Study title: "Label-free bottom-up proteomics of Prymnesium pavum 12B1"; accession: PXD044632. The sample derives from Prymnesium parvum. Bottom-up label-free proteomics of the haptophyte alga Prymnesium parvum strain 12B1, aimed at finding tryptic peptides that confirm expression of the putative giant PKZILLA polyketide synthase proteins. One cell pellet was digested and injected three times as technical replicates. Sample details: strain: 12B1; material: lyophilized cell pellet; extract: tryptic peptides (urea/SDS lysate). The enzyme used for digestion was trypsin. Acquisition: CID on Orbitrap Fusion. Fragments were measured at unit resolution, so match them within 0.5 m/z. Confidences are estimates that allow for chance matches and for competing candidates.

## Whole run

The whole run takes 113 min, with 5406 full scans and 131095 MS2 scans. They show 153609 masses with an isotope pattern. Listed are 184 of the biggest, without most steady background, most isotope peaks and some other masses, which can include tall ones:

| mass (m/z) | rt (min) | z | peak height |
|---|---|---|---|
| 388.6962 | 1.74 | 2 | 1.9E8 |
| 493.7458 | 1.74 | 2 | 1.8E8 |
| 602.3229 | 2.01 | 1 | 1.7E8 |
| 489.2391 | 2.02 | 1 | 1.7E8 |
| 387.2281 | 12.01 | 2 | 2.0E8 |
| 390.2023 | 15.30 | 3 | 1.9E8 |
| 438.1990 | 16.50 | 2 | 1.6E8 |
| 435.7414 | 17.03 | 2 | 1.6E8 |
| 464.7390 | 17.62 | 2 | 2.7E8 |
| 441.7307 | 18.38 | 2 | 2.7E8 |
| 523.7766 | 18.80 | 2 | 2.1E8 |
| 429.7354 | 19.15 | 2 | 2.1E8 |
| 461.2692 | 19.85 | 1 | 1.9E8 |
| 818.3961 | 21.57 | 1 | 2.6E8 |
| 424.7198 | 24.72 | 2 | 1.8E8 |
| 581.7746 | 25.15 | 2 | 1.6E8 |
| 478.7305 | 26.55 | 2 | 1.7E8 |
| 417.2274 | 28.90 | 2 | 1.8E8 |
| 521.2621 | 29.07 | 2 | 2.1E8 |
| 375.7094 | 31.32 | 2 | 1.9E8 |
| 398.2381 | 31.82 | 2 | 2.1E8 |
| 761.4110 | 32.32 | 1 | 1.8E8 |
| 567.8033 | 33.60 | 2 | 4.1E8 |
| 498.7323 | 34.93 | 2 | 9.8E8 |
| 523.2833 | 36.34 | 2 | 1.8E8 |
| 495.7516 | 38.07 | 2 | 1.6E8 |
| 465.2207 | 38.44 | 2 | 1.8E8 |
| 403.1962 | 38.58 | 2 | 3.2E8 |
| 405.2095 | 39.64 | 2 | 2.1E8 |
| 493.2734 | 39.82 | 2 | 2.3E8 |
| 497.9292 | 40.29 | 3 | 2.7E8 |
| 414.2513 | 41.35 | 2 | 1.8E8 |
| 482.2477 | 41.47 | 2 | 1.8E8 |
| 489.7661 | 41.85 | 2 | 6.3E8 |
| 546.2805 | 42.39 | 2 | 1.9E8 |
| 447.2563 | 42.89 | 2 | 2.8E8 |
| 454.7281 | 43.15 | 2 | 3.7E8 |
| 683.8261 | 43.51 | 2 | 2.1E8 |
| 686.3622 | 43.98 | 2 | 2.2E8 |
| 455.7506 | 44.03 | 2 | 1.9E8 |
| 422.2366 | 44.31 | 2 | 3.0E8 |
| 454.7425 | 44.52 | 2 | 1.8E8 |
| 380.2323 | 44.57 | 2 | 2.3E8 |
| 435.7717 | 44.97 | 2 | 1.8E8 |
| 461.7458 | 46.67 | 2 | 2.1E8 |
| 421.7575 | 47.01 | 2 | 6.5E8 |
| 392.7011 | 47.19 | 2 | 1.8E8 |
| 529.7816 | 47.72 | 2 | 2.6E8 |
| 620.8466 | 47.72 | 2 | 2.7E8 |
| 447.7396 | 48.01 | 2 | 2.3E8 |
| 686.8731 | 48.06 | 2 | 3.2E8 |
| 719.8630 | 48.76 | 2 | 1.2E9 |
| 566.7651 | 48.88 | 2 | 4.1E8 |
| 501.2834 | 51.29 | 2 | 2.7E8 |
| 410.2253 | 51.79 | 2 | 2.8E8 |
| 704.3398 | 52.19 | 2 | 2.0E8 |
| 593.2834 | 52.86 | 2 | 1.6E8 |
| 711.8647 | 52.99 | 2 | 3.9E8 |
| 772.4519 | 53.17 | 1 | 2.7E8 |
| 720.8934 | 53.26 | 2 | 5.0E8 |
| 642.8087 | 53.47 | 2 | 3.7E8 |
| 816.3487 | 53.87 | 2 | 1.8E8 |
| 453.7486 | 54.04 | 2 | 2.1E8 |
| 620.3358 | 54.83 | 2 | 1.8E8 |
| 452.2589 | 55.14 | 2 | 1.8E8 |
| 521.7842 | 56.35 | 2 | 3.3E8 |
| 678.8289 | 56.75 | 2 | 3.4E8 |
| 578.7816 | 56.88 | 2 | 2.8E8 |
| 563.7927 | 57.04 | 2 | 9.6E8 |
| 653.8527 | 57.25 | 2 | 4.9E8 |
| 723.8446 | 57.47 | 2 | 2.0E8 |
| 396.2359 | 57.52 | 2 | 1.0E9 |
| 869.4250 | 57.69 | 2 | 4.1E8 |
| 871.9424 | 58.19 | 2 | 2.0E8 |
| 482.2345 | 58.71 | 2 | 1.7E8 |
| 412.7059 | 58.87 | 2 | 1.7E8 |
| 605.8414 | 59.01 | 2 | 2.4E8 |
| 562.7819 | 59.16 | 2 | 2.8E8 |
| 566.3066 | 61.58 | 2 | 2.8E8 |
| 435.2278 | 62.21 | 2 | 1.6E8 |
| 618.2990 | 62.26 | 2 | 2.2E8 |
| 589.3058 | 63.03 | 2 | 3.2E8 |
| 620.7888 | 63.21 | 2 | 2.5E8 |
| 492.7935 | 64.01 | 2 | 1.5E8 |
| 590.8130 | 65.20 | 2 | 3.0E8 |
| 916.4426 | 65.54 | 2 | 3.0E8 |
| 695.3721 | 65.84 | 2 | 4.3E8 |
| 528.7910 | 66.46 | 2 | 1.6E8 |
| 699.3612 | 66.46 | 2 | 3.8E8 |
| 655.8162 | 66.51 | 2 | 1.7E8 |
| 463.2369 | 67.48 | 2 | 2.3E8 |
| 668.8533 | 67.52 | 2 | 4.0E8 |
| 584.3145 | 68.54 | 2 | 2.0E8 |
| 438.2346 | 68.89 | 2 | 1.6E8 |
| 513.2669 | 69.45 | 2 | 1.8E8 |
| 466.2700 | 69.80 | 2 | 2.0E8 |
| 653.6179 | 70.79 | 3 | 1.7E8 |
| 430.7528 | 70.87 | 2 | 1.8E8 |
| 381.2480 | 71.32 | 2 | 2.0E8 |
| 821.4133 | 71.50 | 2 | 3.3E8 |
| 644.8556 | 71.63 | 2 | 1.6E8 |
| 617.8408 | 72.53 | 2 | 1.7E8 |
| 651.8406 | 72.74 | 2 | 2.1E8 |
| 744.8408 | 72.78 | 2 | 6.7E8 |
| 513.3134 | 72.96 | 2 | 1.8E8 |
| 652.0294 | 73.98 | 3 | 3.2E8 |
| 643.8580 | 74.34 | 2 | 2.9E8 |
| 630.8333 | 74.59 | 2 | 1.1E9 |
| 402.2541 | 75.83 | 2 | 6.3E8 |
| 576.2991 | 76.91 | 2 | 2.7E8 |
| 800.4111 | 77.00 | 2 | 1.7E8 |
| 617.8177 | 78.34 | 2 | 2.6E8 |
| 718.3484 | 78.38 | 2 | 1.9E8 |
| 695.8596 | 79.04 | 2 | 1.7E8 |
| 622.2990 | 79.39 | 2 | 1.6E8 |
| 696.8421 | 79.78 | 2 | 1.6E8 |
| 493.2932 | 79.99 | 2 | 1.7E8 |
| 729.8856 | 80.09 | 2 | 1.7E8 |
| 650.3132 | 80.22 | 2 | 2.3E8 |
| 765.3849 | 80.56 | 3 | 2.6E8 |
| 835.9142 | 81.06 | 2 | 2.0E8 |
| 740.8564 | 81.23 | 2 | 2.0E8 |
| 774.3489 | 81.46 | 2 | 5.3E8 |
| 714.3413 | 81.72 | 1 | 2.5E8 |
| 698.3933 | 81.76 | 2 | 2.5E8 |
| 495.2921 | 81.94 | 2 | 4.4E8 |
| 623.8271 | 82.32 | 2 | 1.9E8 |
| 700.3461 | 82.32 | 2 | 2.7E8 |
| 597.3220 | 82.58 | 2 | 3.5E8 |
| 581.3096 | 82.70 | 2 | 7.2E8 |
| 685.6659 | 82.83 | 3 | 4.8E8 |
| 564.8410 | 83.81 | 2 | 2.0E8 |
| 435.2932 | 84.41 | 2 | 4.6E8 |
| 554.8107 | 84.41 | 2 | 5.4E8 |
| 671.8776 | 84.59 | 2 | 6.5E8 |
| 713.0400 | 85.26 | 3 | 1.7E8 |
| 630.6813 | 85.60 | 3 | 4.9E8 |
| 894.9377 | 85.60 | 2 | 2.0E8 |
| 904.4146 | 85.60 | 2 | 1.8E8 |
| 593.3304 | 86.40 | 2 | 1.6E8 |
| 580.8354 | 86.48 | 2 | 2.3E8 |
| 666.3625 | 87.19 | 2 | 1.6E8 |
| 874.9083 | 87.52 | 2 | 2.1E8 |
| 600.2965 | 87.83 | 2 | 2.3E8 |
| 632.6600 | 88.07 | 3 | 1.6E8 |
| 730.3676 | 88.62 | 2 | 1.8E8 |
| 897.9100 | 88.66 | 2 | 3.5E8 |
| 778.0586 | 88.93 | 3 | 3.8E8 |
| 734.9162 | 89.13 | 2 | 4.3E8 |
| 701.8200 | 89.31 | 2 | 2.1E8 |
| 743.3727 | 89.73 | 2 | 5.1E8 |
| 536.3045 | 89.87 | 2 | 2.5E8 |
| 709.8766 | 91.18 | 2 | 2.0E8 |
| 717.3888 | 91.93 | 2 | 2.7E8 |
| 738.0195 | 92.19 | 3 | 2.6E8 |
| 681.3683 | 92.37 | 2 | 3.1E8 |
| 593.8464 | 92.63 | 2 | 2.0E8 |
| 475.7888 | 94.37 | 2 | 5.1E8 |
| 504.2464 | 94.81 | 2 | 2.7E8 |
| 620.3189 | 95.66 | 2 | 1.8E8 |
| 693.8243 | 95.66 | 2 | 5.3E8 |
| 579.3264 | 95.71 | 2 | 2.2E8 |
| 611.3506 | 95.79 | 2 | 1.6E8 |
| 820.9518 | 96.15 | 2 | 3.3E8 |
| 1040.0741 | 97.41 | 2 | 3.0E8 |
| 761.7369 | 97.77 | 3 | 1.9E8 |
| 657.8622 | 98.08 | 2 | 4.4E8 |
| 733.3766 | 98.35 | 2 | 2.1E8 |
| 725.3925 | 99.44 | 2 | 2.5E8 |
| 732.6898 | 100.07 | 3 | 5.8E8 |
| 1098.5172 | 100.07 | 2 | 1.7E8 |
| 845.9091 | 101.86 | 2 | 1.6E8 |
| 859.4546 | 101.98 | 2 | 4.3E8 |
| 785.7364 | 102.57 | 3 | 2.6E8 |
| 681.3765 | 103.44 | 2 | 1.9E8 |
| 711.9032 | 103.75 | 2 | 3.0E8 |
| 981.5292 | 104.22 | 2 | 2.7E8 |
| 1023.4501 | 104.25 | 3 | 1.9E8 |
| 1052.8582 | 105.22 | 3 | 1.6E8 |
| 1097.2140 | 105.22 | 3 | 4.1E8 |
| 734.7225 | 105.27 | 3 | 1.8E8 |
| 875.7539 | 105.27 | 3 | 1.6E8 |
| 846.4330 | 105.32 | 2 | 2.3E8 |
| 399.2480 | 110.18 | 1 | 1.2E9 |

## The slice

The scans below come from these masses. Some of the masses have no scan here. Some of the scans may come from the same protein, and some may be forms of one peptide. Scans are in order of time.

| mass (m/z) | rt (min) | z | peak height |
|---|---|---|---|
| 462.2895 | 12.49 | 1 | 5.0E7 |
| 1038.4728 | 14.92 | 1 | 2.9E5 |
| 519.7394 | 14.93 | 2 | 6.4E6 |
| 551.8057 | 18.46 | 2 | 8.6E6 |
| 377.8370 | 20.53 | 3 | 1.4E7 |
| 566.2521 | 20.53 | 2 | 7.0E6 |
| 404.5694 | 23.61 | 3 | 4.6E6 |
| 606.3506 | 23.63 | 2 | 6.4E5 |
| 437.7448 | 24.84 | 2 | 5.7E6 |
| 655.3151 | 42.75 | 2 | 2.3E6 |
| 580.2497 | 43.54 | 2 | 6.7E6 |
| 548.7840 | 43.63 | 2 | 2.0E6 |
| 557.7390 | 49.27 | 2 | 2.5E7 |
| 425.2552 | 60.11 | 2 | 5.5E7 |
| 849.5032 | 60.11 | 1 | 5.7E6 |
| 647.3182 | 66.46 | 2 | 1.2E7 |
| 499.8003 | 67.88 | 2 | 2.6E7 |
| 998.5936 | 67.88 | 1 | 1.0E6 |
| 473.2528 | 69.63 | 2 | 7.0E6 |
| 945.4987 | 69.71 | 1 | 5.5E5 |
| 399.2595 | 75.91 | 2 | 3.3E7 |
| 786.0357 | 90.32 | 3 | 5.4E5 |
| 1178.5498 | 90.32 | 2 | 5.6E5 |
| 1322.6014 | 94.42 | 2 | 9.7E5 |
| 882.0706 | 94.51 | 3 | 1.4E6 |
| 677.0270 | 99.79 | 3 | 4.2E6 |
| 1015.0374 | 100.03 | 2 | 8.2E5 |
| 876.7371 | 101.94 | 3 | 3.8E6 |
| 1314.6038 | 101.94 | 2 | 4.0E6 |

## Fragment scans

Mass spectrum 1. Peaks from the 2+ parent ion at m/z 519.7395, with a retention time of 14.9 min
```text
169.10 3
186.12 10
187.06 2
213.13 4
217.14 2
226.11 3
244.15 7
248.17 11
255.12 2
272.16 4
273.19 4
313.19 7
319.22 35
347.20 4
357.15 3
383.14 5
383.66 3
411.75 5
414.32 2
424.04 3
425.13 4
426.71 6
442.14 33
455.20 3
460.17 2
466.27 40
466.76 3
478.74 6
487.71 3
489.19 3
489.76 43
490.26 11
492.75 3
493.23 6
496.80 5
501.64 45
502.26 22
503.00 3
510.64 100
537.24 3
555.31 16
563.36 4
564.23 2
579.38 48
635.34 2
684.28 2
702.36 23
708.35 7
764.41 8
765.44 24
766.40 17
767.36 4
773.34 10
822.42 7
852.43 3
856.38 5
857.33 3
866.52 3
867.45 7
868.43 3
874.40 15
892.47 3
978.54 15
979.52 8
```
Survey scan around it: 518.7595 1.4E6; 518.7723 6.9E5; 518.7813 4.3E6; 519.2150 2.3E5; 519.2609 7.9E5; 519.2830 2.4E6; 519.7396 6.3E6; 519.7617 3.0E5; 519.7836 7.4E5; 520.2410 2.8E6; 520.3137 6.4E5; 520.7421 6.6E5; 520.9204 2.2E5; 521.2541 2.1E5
Best match: ESNELM[Oxidation]ATK
Estimated probability: 0.99
Runners-up: none
Peak annotations:
| m/z | ion |
|---|---|
| 217.14 | b2 |
| 248.17 | y2 |
| 313.19 | b3-H2O |
| 319.22 | y3 |
| 411.75 | y7++ |
| 442.14 | b4-H2O |
| 455.20 | y8++ |
| 460.17 | b4 |
| 466.27 | y4 |
| 510.64 | precursor-H2O++ |
| 555.31 | b5-H2O |
| 579.38 | y5 |
| 702.36 | b6-H2O |
| 708.35 | y6 |
| 773.34 | b7-H2O |
| 822.42 | y7 |
| 874.40 | b8-H2O |

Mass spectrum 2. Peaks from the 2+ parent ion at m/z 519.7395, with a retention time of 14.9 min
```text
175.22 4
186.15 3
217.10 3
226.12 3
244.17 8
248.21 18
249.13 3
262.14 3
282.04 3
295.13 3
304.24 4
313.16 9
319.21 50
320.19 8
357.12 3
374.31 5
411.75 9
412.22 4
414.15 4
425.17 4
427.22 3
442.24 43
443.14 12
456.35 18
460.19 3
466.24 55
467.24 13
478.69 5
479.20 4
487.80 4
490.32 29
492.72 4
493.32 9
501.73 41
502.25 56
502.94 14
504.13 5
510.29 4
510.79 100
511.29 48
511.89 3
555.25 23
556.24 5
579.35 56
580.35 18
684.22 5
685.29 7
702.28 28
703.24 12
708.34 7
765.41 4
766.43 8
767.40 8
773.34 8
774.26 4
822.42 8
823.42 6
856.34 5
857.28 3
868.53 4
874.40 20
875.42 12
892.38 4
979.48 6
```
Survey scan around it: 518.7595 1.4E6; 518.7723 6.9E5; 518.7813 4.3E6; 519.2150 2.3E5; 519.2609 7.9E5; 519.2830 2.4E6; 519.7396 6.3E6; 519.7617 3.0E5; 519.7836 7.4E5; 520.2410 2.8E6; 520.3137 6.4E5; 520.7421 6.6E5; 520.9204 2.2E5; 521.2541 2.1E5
Same precursor as scan 1 and at about the same time. The peaks in common include scan 1's b4, y2, y3, y4, y5, y6, y7 and y7++.
Best match: ESNELM[Oxidation]ATK
Estimated probability: 0.99
Runners-up: none
Peak annotations:
| m/z | ion |
|---|---|
| 217.10 | b2 |
| 248.21 | y2 |
| 313.16 | b3-H2O |
| 319.21 | y3 |
| 411.75 | y7++ |
| 442.24 | b4-H2O |
| 460.19 | b4 |
| 466.24 | y4 |
| 467.24 | y4 M+1 |
| 510.79 | precursor-H2O++ |
| 555.25 | b5-H2O |
| 579.35 | y5 |
| 580.35 | y5 M+1 |
| 702.28 | b6-H2O |
| 708.34 | y6 |
| 773.34 | b7-H2O |
| 822.42 | y7 |
| 874.40 | b8-H2O |

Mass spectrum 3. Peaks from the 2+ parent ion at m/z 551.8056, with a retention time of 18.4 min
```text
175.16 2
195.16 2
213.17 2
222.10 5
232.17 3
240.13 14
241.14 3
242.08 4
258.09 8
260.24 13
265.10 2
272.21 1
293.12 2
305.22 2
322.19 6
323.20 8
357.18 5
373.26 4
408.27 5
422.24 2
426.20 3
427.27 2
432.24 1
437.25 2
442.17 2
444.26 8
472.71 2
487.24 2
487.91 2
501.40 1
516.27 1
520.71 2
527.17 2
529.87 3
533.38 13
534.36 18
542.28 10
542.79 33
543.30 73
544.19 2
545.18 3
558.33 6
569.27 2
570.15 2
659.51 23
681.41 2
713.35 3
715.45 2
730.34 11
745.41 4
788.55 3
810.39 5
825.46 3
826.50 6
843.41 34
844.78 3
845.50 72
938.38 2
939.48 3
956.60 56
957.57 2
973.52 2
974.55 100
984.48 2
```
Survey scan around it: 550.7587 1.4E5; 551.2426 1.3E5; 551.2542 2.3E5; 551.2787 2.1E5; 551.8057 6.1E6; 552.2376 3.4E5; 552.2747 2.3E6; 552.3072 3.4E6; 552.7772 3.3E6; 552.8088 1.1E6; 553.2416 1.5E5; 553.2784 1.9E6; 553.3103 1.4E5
Best match: KEGETGQILK
Estimated probability: 0.99
Runners-up: none
Peak annotations:
| m/z | ion |
|---|---|
| 240.13 | b2-H2O |
| 258.09 | b2 |
| 260.24 | y2 |
| 373.26 | y3 |
| 426.20 | b4-H2O |
| 444.26 | b4 |
| 501.40 | y4 |
| 543.30 | precursor-H2O++ |
| 545.18 | b5 |
| 558.33 | y5 |
| 659.51 | y6 |
| 713.35 | b7-NH3 |
| 730.34 | b7 |
| 788.55 | y7 |
| 825.46 | b8-H2O |
| 826.50 | b8-NH3 |
| 843.41 | b8 |
| 845.50 | y8 |
| 939.48 | b9-NH3 |
| 956.60 | b9 |
| 974.55 | y9 |

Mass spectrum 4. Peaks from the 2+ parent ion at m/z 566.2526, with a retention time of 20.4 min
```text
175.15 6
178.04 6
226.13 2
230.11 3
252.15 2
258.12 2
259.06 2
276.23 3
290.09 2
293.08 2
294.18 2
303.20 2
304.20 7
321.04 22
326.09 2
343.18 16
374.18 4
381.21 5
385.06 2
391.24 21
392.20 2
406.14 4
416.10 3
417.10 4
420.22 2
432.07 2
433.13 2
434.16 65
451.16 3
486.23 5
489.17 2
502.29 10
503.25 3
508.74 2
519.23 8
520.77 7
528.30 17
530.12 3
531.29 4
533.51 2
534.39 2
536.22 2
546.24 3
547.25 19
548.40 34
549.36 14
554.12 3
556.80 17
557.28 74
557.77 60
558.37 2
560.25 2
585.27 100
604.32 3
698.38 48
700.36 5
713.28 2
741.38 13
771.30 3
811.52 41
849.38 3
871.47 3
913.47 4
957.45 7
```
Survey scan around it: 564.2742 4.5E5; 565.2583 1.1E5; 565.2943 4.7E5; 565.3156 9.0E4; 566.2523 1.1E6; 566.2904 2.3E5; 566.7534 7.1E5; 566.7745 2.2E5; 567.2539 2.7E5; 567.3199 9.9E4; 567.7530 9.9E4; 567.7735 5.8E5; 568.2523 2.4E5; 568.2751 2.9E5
Best match: C[Carbamidomethyl]C[Carbamidomethyl]LIGHSER
Estimated probability: 0.99
Runners-up: none
Peak annotations:
| m/z | ion |
|---|---|
| 175.15 | y1 |
| 293.08 | a2 |
| 304.20 | y2 |
| 321.04 | b2 |
| 374.18 | y3-NH3 |
| 391.24 | y3 |
| 392.20 | y3 M+1 |
| 416.10 | b3-H2O |
| 434.16 | b3 |
| 486.23 | y8++ |
| 519.23 | a4 |
| 528.30 | y4 |
| 547.25 | b4 |
| 557.28 | precursor-H2O++ |
| 585.27 | y5 |
| 604.32 | b5 |
| 698.38 | y6 |
| 741.38 | b6 |
| 811.52 | y7 |
| 957.45 | b8 |

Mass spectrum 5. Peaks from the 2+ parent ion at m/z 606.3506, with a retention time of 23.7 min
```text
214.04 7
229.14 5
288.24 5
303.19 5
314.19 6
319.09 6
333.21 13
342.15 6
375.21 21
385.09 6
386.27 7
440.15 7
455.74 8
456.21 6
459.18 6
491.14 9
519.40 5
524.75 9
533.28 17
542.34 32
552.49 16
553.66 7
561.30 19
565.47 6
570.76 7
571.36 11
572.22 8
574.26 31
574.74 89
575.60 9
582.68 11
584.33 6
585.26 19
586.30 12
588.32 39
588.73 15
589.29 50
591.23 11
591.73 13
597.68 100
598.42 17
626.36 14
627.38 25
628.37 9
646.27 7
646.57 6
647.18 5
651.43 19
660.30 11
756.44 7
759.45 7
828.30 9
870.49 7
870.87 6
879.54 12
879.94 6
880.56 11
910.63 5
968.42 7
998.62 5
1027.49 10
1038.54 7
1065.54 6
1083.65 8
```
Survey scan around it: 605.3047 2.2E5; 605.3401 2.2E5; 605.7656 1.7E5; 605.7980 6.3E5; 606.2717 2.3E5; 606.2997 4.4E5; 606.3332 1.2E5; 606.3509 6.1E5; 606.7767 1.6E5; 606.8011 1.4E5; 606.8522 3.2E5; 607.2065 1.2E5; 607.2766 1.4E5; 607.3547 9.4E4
Best match: GRKPIVGGNWK
Estimated probability: 0.99
Runners-up: none
Peak annotations:
| m/z | ion |
|---|---|
| 214.04 | b2 |
| 314.19 | a3 |
| 333.21 | y2 |
| 342.15 | b3 |
| 533.28 | b10++ |
| 552.49 | b5 |
| 553.66 | b5 M+1 |
| 561.30 | y5 |
| 597.68 | precursor-H2O++ |
| 651.43 | b6 |
| 660.30 | y6 |
| 756.44 | y7-NH3 |
| 870.49 | y8 |
| 879.54 | b9 |
| 998.62 | y9 |
| 1065.54 | b10 |

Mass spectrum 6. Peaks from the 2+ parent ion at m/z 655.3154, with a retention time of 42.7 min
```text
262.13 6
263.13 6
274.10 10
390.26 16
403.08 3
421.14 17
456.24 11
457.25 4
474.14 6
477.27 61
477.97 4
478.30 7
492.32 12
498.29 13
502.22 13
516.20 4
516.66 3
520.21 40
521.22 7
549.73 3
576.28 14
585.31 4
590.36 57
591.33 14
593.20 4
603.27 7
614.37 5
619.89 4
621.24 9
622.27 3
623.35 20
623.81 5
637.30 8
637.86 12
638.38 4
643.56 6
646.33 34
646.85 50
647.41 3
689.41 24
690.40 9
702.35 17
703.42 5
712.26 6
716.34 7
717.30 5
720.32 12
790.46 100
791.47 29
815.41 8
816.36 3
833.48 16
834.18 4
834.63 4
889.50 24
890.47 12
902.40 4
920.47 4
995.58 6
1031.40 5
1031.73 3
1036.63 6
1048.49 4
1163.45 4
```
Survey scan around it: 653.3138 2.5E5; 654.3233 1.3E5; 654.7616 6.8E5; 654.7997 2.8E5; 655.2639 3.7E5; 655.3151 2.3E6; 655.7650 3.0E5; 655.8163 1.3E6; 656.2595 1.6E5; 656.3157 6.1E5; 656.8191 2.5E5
Best match: TGDM[Oxidation]VTVISGADK
Estimated probability: 0.99
Runners-up: none
Peak annotations:
| m/z | ion |
|---|---|
| 262.13 | y2 |
| 274.10 | b3 |
| 390.26 | y4 |
| 403.08 | b4-H2O |
| 421.14 | b4 |
| 477.27 | y5 |
| 492.32 | a5 |
| 502.22 | b5-H2O |
| 520.21 | b5 |
| 521.22 | b5 M+1 |
| 576.28 | y11++ |
| 590.36 | y6 |
| 591.33 | y6 M+1 |
| 603.27 | b6-H2O |
| 621.24 | b6 |
| 622.27 | b6 M+1 |
| 646.33 | precursor-H2O++ |
| 689.41 | y7 |
| 690.40 | y7 M+1 |
| 702.35 | b7-H2O |
| 703.42 | b7-H2O M+1 |
| 720.32 | b7 |
| 790.46 | y8 |
| 791.47 | y8 M+1 |
| 815.41 | b8-H2O |
| 816.36 | b8-H2O M+1 |
| 833.48 | b8 |
| 889.50 | y9 |
| 890.47 | y9 M+1 |
| 902.40 | b9-H2O |
| 920.47 | b9 |
| 1036.63 | y10 |
| 1048.49 | b11 |
| 1163.45 | b12 |

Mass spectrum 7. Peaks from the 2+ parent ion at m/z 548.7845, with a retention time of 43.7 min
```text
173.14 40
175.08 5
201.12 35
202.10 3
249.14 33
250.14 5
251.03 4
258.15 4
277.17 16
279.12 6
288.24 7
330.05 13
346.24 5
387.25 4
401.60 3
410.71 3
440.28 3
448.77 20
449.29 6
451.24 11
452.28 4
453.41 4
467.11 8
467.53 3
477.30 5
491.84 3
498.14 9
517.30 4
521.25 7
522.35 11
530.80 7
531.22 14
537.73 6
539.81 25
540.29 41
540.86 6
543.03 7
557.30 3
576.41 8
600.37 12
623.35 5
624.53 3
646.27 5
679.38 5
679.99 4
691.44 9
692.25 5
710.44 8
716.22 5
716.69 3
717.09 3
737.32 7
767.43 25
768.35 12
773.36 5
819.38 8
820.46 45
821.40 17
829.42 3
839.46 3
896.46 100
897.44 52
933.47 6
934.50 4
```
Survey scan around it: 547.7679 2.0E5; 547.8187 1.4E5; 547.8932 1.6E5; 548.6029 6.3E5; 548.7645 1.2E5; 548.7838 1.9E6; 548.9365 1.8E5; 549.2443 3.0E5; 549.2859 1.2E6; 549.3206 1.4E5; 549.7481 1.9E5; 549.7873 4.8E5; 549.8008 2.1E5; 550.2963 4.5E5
Best match: TVEGSTAYLR
Estimated probability: 0.99
Runners-up: none
Peak annotations:
| m/z | ion |
|---|---|
| 173.14 | a2 |
| 175.08 | y1 |
| 201.12 | b2 |
| 288.24 | y2 |
| 330.05 | b3 |
| 387.25 | b4 |
| 448.77 | y8++ |
| 451.24 | y3 |
| 452.28 | y3 M+1 |
| 498.14 | y9++ |
| 522.35 | y4 |
| 539.81 | precursor-H2O++ |
| 557.30 | b6-H2O |
| 623.35 | y5 |
| 646.27 | b7 |
| 710.44 | y6 |
| 767.43 | y7 |
| 768.35 | y7 M+1 |
| 896.46 | y8 |
| 897.44 | y8 M+1 |

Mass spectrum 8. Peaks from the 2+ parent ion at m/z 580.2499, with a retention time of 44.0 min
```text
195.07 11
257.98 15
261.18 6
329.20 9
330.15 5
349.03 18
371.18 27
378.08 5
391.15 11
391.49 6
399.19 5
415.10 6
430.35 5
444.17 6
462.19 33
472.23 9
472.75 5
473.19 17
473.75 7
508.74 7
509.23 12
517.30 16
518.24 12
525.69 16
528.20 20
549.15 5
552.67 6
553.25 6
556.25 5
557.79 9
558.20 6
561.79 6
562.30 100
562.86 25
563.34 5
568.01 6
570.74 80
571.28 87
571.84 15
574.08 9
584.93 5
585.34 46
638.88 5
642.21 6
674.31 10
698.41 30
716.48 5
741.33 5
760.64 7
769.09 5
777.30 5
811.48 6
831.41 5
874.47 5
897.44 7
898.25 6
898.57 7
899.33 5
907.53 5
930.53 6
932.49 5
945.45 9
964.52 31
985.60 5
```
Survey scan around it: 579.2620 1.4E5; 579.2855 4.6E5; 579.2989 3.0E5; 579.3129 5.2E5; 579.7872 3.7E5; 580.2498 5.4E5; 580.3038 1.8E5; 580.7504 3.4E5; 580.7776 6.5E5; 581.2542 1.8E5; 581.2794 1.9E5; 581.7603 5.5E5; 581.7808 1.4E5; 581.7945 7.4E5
Compared with scan 4, this peptide measures about 27.99 Da heavier. Shared peaks include scan 4's y3, y4, y5, y6 and y7. Shifted by that mass: scan 4's b2 to 349.03, b3 to 462.19.
Best match: [Formyl]-C[Carbamidomethyl]C[Carbamidomethyl]LIGHSER
Estimated probability: 0.90
Runners-up: none
Peak annotations:
| m/z | ion |
|---|---|
| 349.03 | b2 |
| 391.15 | y3 |
| 444.17 | b3-H2O |
| 462.19 | b3 |
| 528.20 | y4 |
| 571.28 | precursor-H2O++ |
| 585.34 | y5 |
| 698.41 | y6 |
| 741.33 | a6 |
| 811.48 | y7 |

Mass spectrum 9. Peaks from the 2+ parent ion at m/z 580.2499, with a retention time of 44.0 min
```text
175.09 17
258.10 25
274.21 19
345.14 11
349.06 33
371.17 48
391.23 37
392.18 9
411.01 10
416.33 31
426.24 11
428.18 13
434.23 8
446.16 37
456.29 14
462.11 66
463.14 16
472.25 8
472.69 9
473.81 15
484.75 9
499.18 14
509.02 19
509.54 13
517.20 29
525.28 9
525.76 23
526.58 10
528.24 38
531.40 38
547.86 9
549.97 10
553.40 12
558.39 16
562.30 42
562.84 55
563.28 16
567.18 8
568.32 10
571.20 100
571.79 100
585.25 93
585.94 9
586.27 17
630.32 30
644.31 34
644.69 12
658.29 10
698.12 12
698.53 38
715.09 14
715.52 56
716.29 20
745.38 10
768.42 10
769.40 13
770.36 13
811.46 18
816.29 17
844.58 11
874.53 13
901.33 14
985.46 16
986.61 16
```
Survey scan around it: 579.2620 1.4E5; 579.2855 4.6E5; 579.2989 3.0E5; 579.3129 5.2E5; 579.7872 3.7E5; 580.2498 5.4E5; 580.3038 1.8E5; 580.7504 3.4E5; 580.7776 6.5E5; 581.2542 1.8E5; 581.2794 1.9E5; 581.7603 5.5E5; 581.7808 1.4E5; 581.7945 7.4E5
Same precursor as scan 8 and at about the same time. The peaks in common include scan 8's b2, b3, y3, y4, y5, y6 and y7.
Best match: [Formyl]-C[Carbamidomethyl]C[Carbamidomethyl]LIGHSER
Estimated probability: 0.90
Runners-up: none
Peak annotations:
| m/z | ion |
|---|---|
| 175.09 | y1 |
| 349.06 | b2 |
| 391.23 | y3 |
| 392.18 | y3 M+1 |
| 434.23 | a3 |
| 462.11 | b3 |
| 463.14 | b3 M+1 |
| 528.24 | y4 |
| 571.20 | precursor-H2O++ |
| 585.25 | y5 |
| 698.53 | y6 |
| 769.40 | b6 |
| 811.46 | y7 |
| 985.46 | b8 |

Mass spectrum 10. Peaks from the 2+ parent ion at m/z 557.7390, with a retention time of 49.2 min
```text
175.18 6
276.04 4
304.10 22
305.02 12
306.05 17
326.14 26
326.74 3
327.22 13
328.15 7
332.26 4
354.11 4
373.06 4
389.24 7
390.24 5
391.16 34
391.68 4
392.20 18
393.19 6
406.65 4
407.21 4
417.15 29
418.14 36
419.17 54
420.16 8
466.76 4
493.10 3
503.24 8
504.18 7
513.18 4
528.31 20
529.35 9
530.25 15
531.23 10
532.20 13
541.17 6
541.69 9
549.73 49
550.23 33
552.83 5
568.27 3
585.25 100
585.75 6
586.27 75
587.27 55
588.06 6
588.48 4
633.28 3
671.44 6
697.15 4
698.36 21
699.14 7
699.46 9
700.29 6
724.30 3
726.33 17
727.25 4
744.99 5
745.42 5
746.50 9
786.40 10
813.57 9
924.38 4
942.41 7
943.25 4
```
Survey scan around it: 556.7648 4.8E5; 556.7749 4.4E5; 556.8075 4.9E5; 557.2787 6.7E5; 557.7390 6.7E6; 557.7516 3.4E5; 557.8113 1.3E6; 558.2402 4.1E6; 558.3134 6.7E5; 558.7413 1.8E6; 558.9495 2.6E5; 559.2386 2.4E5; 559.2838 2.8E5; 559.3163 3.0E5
Relative to scan 4, the neutral mass is about 17.03 Da lighter. Recurring here: scan 4's y1, y3, y4, y5 and y6. Moved by the same mass: scan 4's b3 to 417.15, b4 to 530.25, b6 to 724.30.
Best match: C[Pyro-carbamidomethyl]C[Carbamidomethyl]LIGHSER
Estimated probability: 0.75
Runners-up: other (0.25)
Peak annotations:
| m/z | ion |
|---|---|
| 175.18 | y1 |
| 276.04 | a2 |
| 304.10 | b2 or y2 |
| 389.24 | a3 |
| 391.16 | y3 |
| 417.15 | b3 |
| 528.31 | y4 |
| 529.35 | y4 M+1 |
| 530.25 | b4 |
| 568.27 | y5-NH3 |
| 585.25 | y5 |
| 698.36 | y6 |
| 724.30 | b6 |

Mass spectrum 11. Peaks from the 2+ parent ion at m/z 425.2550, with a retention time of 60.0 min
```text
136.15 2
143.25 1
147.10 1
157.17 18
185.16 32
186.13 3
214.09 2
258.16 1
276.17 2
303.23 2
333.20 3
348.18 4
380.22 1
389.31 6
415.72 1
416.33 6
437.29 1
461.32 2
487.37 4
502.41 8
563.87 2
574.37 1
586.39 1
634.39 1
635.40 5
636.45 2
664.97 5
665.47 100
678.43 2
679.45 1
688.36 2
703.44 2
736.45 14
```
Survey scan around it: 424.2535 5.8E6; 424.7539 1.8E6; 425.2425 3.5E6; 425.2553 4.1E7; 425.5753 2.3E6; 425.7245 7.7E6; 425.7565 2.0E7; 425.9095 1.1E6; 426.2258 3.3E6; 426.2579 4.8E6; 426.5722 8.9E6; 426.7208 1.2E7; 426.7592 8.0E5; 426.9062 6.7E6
Best match: LAYILEK
Estimated probability: 0.99
Runners-up: none
Peak annotations:
| m/z | ion |
|---|---|
| 136.15 | immonium Y |
| 147.10 | y1 |
| 157.17 | a2 |
| 185.16 | b2 |
| 276.17 | y2 |
| 333.20 | y5++ |
| 348.18 | b3 |
| 389.31 | y3 |
| 416.33 | precursor-H2O++ |
| 461.32 | b4 |
| 502.41 | y4 |
| 574.37 | b5 |
| 665.47 | y5 |
| 703.44 | b6 |
| 736.45 | y6 |

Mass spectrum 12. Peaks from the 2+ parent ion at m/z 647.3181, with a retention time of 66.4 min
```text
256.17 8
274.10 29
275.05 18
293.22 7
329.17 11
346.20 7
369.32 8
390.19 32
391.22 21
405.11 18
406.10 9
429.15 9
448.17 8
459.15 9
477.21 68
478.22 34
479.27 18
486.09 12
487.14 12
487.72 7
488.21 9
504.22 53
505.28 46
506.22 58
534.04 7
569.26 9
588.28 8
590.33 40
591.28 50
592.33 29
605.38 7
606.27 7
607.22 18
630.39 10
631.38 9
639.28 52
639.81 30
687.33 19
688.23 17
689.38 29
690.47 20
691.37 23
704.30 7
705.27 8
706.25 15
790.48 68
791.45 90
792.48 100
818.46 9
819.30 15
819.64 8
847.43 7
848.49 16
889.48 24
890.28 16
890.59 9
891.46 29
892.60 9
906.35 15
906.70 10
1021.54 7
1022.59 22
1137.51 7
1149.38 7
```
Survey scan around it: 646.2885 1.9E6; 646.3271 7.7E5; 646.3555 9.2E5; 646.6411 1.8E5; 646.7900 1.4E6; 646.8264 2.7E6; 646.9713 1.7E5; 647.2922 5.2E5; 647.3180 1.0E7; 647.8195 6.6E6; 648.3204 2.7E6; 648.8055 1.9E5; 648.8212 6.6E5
Relative to scan 6, the neutral mass is about 15.99 Da lighter. The peaks in common include that scan's b3, y4, y5, y6, y7, y8 and y9. Moved by the same mass: that scan's b4 to 405.11, b5 to 504.22, b6 to 605.38, b7 to 704.30.
Best match: TGDMVTVISGADK
Estimated probability: 0.99
Runners-up: none
Peak annotations:
| m/z | ion |
|---|---|
| 256.17 | b3-H2O |
| 274.10 | b3 |
| 390.19 | y4 |
| 405.11 | b4 |
| 477.21 | y5 |
| 504.22 | b5 |
| 590.33 | y6 |
| 605.38 | b6 |
| 639.28 | precursor-NH3++ |
| 689.38 | y7 |
| 704.30 | b7 |
| 790.48 | y8 |
| 889.48 | y9 |
| 890.28 | y9 M+1 |

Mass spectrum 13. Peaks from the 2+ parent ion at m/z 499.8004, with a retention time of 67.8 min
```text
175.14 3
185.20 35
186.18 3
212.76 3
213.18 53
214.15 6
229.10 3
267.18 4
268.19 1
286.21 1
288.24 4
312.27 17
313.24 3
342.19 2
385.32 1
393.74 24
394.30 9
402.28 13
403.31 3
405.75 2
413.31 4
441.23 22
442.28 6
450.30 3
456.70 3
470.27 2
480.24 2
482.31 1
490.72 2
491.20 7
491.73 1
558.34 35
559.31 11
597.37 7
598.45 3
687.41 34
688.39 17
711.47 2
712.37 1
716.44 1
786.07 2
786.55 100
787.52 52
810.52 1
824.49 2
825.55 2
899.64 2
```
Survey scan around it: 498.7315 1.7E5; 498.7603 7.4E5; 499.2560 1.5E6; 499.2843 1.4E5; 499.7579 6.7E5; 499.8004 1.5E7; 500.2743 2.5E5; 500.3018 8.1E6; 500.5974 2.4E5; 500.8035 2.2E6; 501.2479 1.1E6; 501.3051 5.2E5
Best match: VIVEGVNIR
Estimated probability: 0.99
Runners-up: none
Peak annotations:
| m/z | ion |
|---|---|
| 175.14 | y1 |
| 185.20 | a2 |
| 213.18 | b2 |
| 288.24 | y2 |
| 312.27 | b3 |
| 393.74 | y7++ |
| 402.28 | y3 |
| 403.31 | y3 M+1 |
| 413.31 | a4 |
| 441.23 | b4 |
| 442.28 | b4 M+1 |
| 450.30 | y8++ |
| 558.34 | y5 |
| 559.31 | y5 M+1 |
| 597.37 | b6 |
| 598.45 | b6 M+1 |
| 687.41 | y6 |
| 688.39 | y6 M+1 |
| 711.47 | b7 |
| 786.55 | y7 |
| 787.52 | y7 M+1 |
| 824.49 | b8 |

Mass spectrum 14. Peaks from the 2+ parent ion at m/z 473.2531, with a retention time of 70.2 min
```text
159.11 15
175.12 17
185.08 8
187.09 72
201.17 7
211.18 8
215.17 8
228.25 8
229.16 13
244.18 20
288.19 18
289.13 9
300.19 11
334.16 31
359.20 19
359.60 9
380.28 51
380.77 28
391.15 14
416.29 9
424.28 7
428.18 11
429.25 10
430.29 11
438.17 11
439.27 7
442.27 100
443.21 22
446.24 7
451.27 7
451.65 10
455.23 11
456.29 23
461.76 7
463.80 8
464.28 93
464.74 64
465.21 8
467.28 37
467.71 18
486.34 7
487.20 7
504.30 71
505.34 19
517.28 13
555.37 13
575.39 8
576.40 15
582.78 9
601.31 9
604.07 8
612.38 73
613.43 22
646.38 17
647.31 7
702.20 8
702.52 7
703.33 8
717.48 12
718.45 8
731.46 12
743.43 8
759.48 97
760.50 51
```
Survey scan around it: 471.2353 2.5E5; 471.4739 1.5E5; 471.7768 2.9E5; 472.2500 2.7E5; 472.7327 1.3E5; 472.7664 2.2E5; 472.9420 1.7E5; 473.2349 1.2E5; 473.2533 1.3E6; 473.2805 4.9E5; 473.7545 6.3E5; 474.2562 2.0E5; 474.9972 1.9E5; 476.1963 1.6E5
Best match: GEFGLPTPK
Estimated probability: 0.99
Runners-up: none
Peak annotations:
| m/z | ion |
|---|---|
| 159.11 | a2 |
| 187.09 | b2 |
| 244.18 | y2 |
| 334.16 | b3 |
| 380.28 | y7++ |
| 391.15 | b4 |
| 424.28 | y4-H2O |
| 442.27 | y4 |
| 443.21 | y4 M+1 |
| 464.28 | precursor-H2O++ |
| 486.34 | b5-H2O |
| 487.20 | b5-NH3 |
| 504.30 | b5 |
| 505.34 | b5 M+1 |
| 555.37 | y5 |
| 601.31 | b6 |
| 612.38 | y6 |
| 613.43 | y6 M+1 |
| 759.48 | y7 |
| 760.50 | y7 M+1 |

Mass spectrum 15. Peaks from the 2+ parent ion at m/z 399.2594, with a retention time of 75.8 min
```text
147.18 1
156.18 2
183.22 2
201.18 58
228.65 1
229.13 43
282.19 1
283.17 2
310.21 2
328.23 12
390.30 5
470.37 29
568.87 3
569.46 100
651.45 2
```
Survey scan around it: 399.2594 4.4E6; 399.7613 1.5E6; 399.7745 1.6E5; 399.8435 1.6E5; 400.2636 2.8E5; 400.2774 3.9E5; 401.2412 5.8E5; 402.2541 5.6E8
Best match: DIVPILK
Estimated probability: 0.70
Runners-up: other (0.30)
Peak annotations:
| m/z | ion |
|---|---|
| 147.18 | y1 |
| 201.18 | a2 |
| 229.13 | b2 |
| 310.21 | b3-H2O |
| 328.23 | b3 |
| 390.30 | precursor-H2O++ |
| 470.37 | y4 |
| 569.46 | y5 |
| 651.45 | b6 |

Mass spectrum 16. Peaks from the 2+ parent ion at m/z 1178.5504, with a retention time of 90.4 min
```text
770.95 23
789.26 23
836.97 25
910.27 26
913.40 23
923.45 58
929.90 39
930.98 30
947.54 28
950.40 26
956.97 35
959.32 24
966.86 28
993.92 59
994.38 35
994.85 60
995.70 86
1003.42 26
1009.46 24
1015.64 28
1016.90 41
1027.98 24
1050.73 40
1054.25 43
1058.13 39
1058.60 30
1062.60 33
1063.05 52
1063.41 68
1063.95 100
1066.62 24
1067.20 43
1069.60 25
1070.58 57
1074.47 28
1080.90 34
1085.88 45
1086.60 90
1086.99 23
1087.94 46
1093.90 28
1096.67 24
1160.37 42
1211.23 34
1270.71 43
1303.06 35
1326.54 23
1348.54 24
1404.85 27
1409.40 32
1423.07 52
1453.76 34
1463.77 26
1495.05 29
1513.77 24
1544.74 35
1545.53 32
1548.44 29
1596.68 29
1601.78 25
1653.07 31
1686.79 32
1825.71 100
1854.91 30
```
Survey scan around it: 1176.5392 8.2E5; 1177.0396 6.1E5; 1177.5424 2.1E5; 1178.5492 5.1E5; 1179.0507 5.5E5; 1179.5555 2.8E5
Best match: NDITSPGGTTAAAIYTADEGQFR
Estimated probability: 0.90
Runners-up: none
Peak annotations:
| m/z | ion |
|---|---|
| 923.45 | y8 |
| 956.97 | y19++ |
| 1015.64 | b11 |
| 1069.60 | b12-NH3 |
| 1086.60 | y9 or b12 |
| 1270.71 | y11 |
| 1513.77 | y14 |

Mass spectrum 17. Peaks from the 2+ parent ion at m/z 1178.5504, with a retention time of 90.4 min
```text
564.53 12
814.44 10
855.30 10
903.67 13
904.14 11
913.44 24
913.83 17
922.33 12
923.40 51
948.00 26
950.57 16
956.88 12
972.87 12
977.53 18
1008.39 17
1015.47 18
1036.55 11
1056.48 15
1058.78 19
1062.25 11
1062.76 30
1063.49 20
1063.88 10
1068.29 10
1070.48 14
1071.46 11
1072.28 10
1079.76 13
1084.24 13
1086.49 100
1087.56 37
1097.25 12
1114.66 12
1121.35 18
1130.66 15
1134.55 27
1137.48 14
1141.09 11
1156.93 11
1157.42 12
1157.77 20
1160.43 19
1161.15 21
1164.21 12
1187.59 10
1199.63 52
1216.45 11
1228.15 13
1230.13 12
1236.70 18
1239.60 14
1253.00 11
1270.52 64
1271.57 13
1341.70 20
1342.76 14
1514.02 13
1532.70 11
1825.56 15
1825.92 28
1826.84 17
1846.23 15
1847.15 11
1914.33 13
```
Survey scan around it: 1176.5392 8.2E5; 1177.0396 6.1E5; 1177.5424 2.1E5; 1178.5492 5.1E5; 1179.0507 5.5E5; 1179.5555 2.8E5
The same precursor as scan 16 and at about the same time. Recurring here: that scan's b11, y8, y11 and y19++.
Best match: NDITSPGGTTAAAIYTADEGQFR
Estimated probability: 0.90
Runners-up: none
Peak annotations:
| m/z | ion |
|---|---|
| 913.44 | y18++ |
| 923.40 | y8 |
| 956.88 | y19++ |
| 1015.47 | b11 |
| 1086.49 | y9 or b12 |
| 1157.42 | b13 |
| 1199.63 | y10 |
| 1270.52 | y11 |
| 1271.57 | y11 M+1 |
| 1341.70 | y12 |
| 1342.76 | y12 M+1 |
| 1825.92 | y18 |
| 1826.84 | y18 M+1 |

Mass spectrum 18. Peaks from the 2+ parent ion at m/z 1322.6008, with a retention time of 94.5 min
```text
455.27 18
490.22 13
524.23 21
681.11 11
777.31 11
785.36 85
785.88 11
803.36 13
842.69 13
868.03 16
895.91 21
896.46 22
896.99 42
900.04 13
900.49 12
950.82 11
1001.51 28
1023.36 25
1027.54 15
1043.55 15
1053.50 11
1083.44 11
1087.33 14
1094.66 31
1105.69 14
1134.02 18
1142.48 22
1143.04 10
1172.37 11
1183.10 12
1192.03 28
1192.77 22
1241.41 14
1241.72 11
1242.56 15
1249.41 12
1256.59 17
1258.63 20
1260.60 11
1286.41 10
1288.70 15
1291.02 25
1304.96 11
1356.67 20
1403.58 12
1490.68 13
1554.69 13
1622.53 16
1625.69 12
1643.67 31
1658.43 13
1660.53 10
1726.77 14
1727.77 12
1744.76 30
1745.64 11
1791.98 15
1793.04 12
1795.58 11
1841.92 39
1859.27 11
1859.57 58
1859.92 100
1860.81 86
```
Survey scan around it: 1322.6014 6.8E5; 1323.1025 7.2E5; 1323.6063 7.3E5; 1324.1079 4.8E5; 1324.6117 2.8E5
Best match: EM[Oxidation]PVHISNVAFDSEATDPVVEVNE
Estimated probability: 0.90
Runners-up: none
Peak annotations:
| m/z | ion |
|---|---|
| 455.27 | b4-H2O |
| 490.22 | y4 |
| 785.36 | y7 |
| 896.46 | a8 |
| 900.49 | y8 |
| 1001.51 | y9 |
| 1023.36 | b9 |
| 1094.66 | b10 |
| 1241.41 | b11 |
| 1288.70 | y12 |
| 1356.67 | b12 |
| 1403.58 | y13 |
| 1554.69 | b14-H2O |
| 1625.69 | b15-H2O |
| 1643.67 | b15 |
| 1726.77 | b16-H2O |
| 1744.76 | b16 |
| 1745.64 | b16 M+1 |
| 1841.92 | b17-H2O |
| 1859.92 | b17 |
| 1860.81 | b17 M+1 |

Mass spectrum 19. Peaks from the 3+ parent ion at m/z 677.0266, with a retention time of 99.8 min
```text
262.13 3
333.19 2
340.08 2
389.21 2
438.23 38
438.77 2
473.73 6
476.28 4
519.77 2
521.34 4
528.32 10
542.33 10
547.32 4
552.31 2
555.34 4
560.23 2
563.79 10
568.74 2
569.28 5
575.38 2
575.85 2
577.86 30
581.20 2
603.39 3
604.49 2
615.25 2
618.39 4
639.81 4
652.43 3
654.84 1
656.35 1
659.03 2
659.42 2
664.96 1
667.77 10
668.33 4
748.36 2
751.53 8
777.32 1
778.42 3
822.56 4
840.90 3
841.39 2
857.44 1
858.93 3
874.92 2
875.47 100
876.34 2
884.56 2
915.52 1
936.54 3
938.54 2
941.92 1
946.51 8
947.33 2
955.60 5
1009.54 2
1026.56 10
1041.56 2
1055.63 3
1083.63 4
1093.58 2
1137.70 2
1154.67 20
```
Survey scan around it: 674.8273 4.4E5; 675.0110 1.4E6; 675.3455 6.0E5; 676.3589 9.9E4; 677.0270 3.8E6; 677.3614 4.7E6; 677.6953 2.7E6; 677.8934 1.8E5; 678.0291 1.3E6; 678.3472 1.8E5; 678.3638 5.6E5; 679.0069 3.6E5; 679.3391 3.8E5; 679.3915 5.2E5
Best match: AKLPELVANFAPC[Carbamidomethyl]AATLDK
Estimated probability: 0.99
Runners-up: none
Peak annotations:
| m/z | ion |
|---|---|
| 262.13 | y2 |
| 438.23 | y8++ |
| 473.73 | y9++ |
| 476.28 | y4 |
| 521.34 | b5-H2O |
| 542.33 | b10++ |
| 577.86 | b11++ |
| 618.39 | y6 |
| 639.81 | y12++ |
| 652.43 | b6 |
| 751.53 | b7 |
| 778.42 | y7 |
| 822.56 | b8 |
| 858.93 | y16++ |
| 875.47 | y8 |
| 876.34 | y8 M+1 |
| 884.56 | b17++ |
| 936.54 | b9 |
| 946.51 | y9 |
| 947.33 | y9 M+1 |
| 1083.63 | b10 |
| 1093.58 | y10 |
| 1154.67 | b11 |

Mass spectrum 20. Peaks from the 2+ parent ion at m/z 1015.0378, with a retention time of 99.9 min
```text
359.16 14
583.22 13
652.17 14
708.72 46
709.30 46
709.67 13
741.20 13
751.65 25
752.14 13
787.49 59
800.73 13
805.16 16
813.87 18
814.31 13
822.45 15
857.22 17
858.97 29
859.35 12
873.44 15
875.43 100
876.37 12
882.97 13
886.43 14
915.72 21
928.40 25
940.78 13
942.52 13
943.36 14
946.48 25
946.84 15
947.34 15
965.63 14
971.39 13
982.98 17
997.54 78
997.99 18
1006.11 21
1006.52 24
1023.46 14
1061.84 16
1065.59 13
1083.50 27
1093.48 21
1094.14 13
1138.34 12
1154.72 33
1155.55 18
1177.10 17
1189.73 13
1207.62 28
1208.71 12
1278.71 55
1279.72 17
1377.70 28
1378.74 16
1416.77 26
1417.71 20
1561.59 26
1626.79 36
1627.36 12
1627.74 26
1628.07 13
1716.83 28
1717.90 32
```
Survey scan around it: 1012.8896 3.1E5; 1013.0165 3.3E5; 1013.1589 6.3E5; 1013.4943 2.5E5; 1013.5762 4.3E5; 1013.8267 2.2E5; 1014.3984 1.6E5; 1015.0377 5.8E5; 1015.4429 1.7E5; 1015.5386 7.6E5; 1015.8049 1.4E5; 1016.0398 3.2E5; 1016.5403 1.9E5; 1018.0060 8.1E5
Same neutral mass as scan 19, in a different charge state and at about the same time. Recurring here: scan 19's b8, b10, b11, y8, y9, y10 and y16++.
Best match: AKLPELVANFAPC[Carbamidomethyl]AATLDK
Estimated probability: 0.90
Runners-up: none
Peak annotations:
| m/z | ion |
|---|---|
| 822.45 | b8 |
| 858.97 | y16++ |
| 875.43 | y8 |
| 876.37 | y8 M+1 |
| 915.72 | y17++ |
| 946.48 | y9 |
| 1006.11 | precursor-H2O++ |
| 1065.59 | b10-H2O |
| 1083.50 | b10 |
| 1093.48 | y10 |
| 1154.72 | b11 |
| 1155.55 | b11 M+1 |
| 1207.62 | y11 |
| 1208.71 | y11 M+1 |
| 1278.71 | y12 |
| 1279.72 | y12 M+1 |
| 1377.70 | y13 |
| 1378.74 | y13 M+1 |
| 1716.83 | y16 |
| 1717.90 | y16 M+1 |

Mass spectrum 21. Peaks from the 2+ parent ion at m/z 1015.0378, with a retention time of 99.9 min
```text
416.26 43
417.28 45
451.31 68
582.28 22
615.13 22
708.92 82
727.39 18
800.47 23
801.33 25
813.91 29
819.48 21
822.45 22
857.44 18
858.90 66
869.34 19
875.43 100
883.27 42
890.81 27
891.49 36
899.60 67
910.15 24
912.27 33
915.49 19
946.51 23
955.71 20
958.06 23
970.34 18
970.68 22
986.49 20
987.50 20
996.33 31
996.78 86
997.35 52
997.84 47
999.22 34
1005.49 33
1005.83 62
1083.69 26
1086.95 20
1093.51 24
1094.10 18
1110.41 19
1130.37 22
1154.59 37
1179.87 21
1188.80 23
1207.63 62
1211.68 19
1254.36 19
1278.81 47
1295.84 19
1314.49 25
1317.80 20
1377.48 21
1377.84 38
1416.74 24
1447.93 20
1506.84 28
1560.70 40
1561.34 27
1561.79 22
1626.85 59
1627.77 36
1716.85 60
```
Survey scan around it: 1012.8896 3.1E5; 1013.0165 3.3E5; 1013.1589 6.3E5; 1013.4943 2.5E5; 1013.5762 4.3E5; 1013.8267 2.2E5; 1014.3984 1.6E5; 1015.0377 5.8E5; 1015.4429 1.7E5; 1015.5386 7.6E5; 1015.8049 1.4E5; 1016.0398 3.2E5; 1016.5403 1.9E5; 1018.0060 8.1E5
Same precursor as scan 20 and at about the same time. The peaks in common include that scan's y9, y10, y11, y12, y13, y16, y16++ and y17++.
Best match: AKLPELVANFAPC[Carbamidomethyl]AATLDK
Estimated probability: 0.90
Runners-up: none
Peak annotations:
| m/z | ion |
|---|---|
| 822.45 | b8 |
| 857.44 | y8-H2O |
| 858.90 | y16++ |
| 875.43 | y8 |
| 915.49 | y17++ |
| 946.51 | y9 |
| 970.68 | y18-H2O++ |
| 1005.83 | precursor-H2O++ |
| 1083.69 | b10 |
| 1093.51 | y10 |
| 1154.59 | b11 |
| 1207.63 | y11 |
| 1278.81 | y12 |
| 1377.84 | y13 |
| 1716.85 | y16 |

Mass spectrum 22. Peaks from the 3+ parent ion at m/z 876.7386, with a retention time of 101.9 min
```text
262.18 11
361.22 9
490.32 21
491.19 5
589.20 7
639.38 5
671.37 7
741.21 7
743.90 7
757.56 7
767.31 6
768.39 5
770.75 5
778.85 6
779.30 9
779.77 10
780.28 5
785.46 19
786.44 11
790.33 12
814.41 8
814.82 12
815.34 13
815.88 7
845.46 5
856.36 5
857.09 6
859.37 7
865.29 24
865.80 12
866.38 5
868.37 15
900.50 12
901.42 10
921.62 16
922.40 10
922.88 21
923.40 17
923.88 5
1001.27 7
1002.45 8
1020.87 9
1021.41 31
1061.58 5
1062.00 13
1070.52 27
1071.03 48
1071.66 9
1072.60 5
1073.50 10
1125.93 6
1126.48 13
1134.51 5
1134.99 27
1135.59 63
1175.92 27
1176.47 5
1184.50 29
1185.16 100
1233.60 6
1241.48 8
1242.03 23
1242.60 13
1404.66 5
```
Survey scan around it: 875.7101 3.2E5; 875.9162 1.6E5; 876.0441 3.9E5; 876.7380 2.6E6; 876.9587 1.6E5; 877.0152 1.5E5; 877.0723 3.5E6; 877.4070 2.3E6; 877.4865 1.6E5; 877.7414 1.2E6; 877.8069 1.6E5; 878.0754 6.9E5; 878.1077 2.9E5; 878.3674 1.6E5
Relative to scan 18, the neutral mass is about 15.99 Da lighter. The peaks in common include that scan's y4, y7 and y8.
Best match: EMPVHISNVAFDSEATDPVVEVNE
Estimated probability: 0.90
Runners-up: none
Peak annotations:
| m/z | ion |
|---|---|
| 262.18 | y2 |
| 361.22 | y3 |
| 490.32 | y4 |
| 491.19 | y4 M+1 |
| 589.20 | y5 |
| 779.30 | b14++ |
| 785.46 | y7 |
| 786.44 | y7 M+1 |
| 814.82 | b15++ |
| 865.29 | b16++ |
| 900.50 | y8 |
| 922.88 | b17++ |
| 1020.87 | b19++ |
| 1134.99 | b21++ |
| 1135.59 | y21++ |
| 1241.48 | b23++ or y23-H2O++ |

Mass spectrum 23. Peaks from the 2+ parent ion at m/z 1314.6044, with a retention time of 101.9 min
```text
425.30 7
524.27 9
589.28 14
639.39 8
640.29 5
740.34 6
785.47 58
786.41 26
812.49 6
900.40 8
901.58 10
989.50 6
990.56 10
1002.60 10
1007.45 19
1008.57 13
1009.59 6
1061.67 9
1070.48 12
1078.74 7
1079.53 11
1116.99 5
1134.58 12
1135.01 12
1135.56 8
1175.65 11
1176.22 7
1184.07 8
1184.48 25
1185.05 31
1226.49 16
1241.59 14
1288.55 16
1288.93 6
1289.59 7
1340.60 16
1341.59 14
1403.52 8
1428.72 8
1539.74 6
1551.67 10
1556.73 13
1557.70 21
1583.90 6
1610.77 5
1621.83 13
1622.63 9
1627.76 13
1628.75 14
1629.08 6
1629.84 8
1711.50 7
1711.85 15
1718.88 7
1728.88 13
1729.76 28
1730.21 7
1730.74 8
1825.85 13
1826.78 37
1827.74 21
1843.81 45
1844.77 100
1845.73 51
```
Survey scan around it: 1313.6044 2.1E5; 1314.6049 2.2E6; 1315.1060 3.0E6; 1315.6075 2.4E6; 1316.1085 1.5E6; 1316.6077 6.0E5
The same neutral mass as scan 22, in a different charge state and at about the same time. Recurring here: scan 22's b21++, y5, y7 and y8.
Best match: EMPVHISNVAFDSEATDPVVEVNE
Estimated probability: 0.99
Runners-up: none
Peak annotations:
| m/z | ion |
|---|---|
| 589.28 | y5 |
| 785.47 | y7 |
| 786.41 | y7 M+1 |
| 900.40 | y8 |
| 989.50 | b9-H2O |
| 990.56 | b9-NH3 |
| 1007.45 | b9 |
| 1008.57 | b9 M+1 |
| 1134.58 | b21++ |
| 1184.07 | b22++ |
| 1185.05 | y22++ |
| 1288.55 | y12 |
| 1340.60 | b12 |
| 1341.59 | b12 M+1 |
| 1403.52 | y13 |
| 1539.74 | b14-NH3 |
| 1556.73 | b14 |
| 1610.77 | b15-NH3 |
| 1621.83 | y15 |
| 1627.76 | b15 |
| 1628.75 | b15 M+1 |
| 1711.85 | b16-NH3 |
| 1728.88 | b16 |
| 1825.85 | b17-H2O |
| 1826.78 | b17-NH3 |
| 1827.74 | b17-NH3 M+1 |
| 1843.81 | b17 |

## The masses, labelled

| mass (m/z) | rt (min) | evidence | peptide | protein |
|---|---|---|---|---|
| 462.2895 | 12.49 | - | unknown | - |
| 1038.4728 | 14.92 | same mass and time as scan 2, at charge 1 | ESNELM[Oxidation]ATK | Triosephosphate isomerase (A0AB34JWJ5) |
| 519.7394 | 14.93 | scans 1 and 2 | ESNELM[Oxidation]ATK | Triosephosphate isomerase (A0AB34JWJ5) |
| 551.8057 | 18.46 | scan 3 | KEGETGQILK | KOW domain-containing protein (A0AB34IRV6) |
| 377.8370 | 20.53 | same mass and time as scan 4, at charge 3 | C[Carbamidomethyl]C[Carbamidomethyl]LIGHSER | Triosephosphate isomerase (A0AB34JWJ5) |
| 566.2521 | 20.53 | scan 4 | C[Carbamidomethyl]C[Carbamidomethyl]LIGHSER | Triosephosphate isomerase (A0AB34JWJ5) |
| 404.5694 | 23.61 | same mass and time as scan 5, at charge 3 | GRKPIVGGNWK | Triosephosphate isomerase (A0AB34JWJ5) |
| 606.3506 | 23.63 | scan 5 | GRKPIVGGNWK | Triosephosphate isomerase (A0AB34JWJ5) |
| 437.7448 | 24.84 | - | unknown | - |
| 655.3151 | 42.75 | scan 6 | TGDM[Oxidation]VTVISGADK | KOW domain-containing protein (A0AB34IRV6) |
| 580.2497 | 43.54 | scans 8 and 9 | [Formyl]-C[Carbamidomethyl]C[Carbamidomethyl]LIGHSER | Triosephosphate isomerase (A0AB34JWJ5) |
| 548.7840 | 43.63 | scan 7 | TVEGSTAYLR | Pyrroline-5-carboxylate reductase (A0AB34J734) |
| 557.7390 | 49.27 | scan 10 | C[Pyro-carbamidomethyl]C[Carbamidomethyl]LIGHSER (uncertain) | Triosephosphate isomerase (A0AB34JWJ5), if the peptide is right |
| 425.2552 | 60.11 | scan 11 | LAYILEK | Triosephosphate isomerase (A0AB34JWJ5) |
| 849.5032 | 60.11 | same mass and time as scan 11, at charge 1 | LAYILEK | Triosephosphate isomerase (A0AB34JWJ5) |
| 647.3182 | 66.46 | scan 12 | TGDMVTVISGADK | KOW domain-containing protein (A0AB34IRV6) |
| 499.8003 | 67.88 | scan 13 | VIVEGVNIR | KOW domain-containing protein (A0AB34IRV6) |
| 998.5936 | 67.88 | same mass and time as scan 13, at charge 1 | VIVEGVNIR | KOW domain-containing protein (A0AB34IRV6) |
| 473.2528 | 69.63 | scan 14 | GEFGLPTPK | Triosephosphate isomerase (A0AB34JWJ5) |
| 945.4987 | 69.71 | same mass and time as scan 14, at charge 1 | GEFGLPTPK | Triosephosphate isomerase (A0AB34JWJ5) |
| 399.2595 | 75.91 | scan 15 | DIVPILK (uncertain) | Triosephosphate isomerase (A0AB34JWJ5), if the peptide is right |
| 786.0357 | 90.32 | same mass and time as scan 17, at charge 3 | NDITSPGGTTAAAIYTADEGQFR | Pyrroline-5-carboxylate reductase (A0AB34J734) |
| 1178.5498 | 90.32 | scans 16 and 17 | NDITSPGGTTAAAIYTADEGQFR | Pyrroline-5-carboxylate reductase (A0AB34J734) |
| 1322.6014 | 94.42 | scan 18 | EM[Oxidation]PVHISNVAFDSEATDPVVEVNE | KOW domain-containing protein (A0AB34IRV6) |
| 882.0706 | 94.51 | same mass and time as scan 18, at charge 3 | EM[Oxidation]PVHISNVAFDSEATDPVVEVNE | KOW domain-containing protein (A0AB34IRV6) |
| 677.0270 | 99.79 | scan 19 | AKLPELVANFAPC[Carbamidomethyl]AATLDK | Triosephosphate isomerase (A0AB34JWJ5) |
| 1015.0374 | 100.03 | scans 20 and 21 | AKLPELVANFAPC[Carbamidomethyl]AATLDK | Triosephosphate isomerase (A0AB34JWJ5) |
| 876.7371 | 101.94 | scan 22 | EMPVHISNVAFDSEATDPVVEVNE | KOW domain-containing protein (A0AB34IRV6) |
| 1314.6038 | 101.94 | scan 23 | EMPVHISNVAFDSEATDPVVEVNE | KOW domain-containing protein (A0AB34IRV6) |

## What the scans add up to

- Scans 1, 2, 4, 5, 8, 9, 11, 14, 19, 20 and 21: 6 peptides of Triosephosphate isomerase (AB1Y20_020169, A0AB34JWJ5). These scans cover residues 2-12, 19-37, 91-99 and 101-125 of its 262 residues. Scans 10 and 15 may belong here too.
- Scans 3, 6, 12, 13, 18, 22 and 23: 4 peptides of KOW domain-containing protein (AB1Y20_008694, A0AB34IRV6). These scans cover residues 40-52, 68-76, 84-93 and 95-118 of its 118 residues.
- Scans 7, 16 and 17: 2 peptides of Pyrroline-5-carboxylate reductase (AB1Y20_002135, A0AB34J734). These scans cover residues 230-239 and 250-272 of its 303 residues.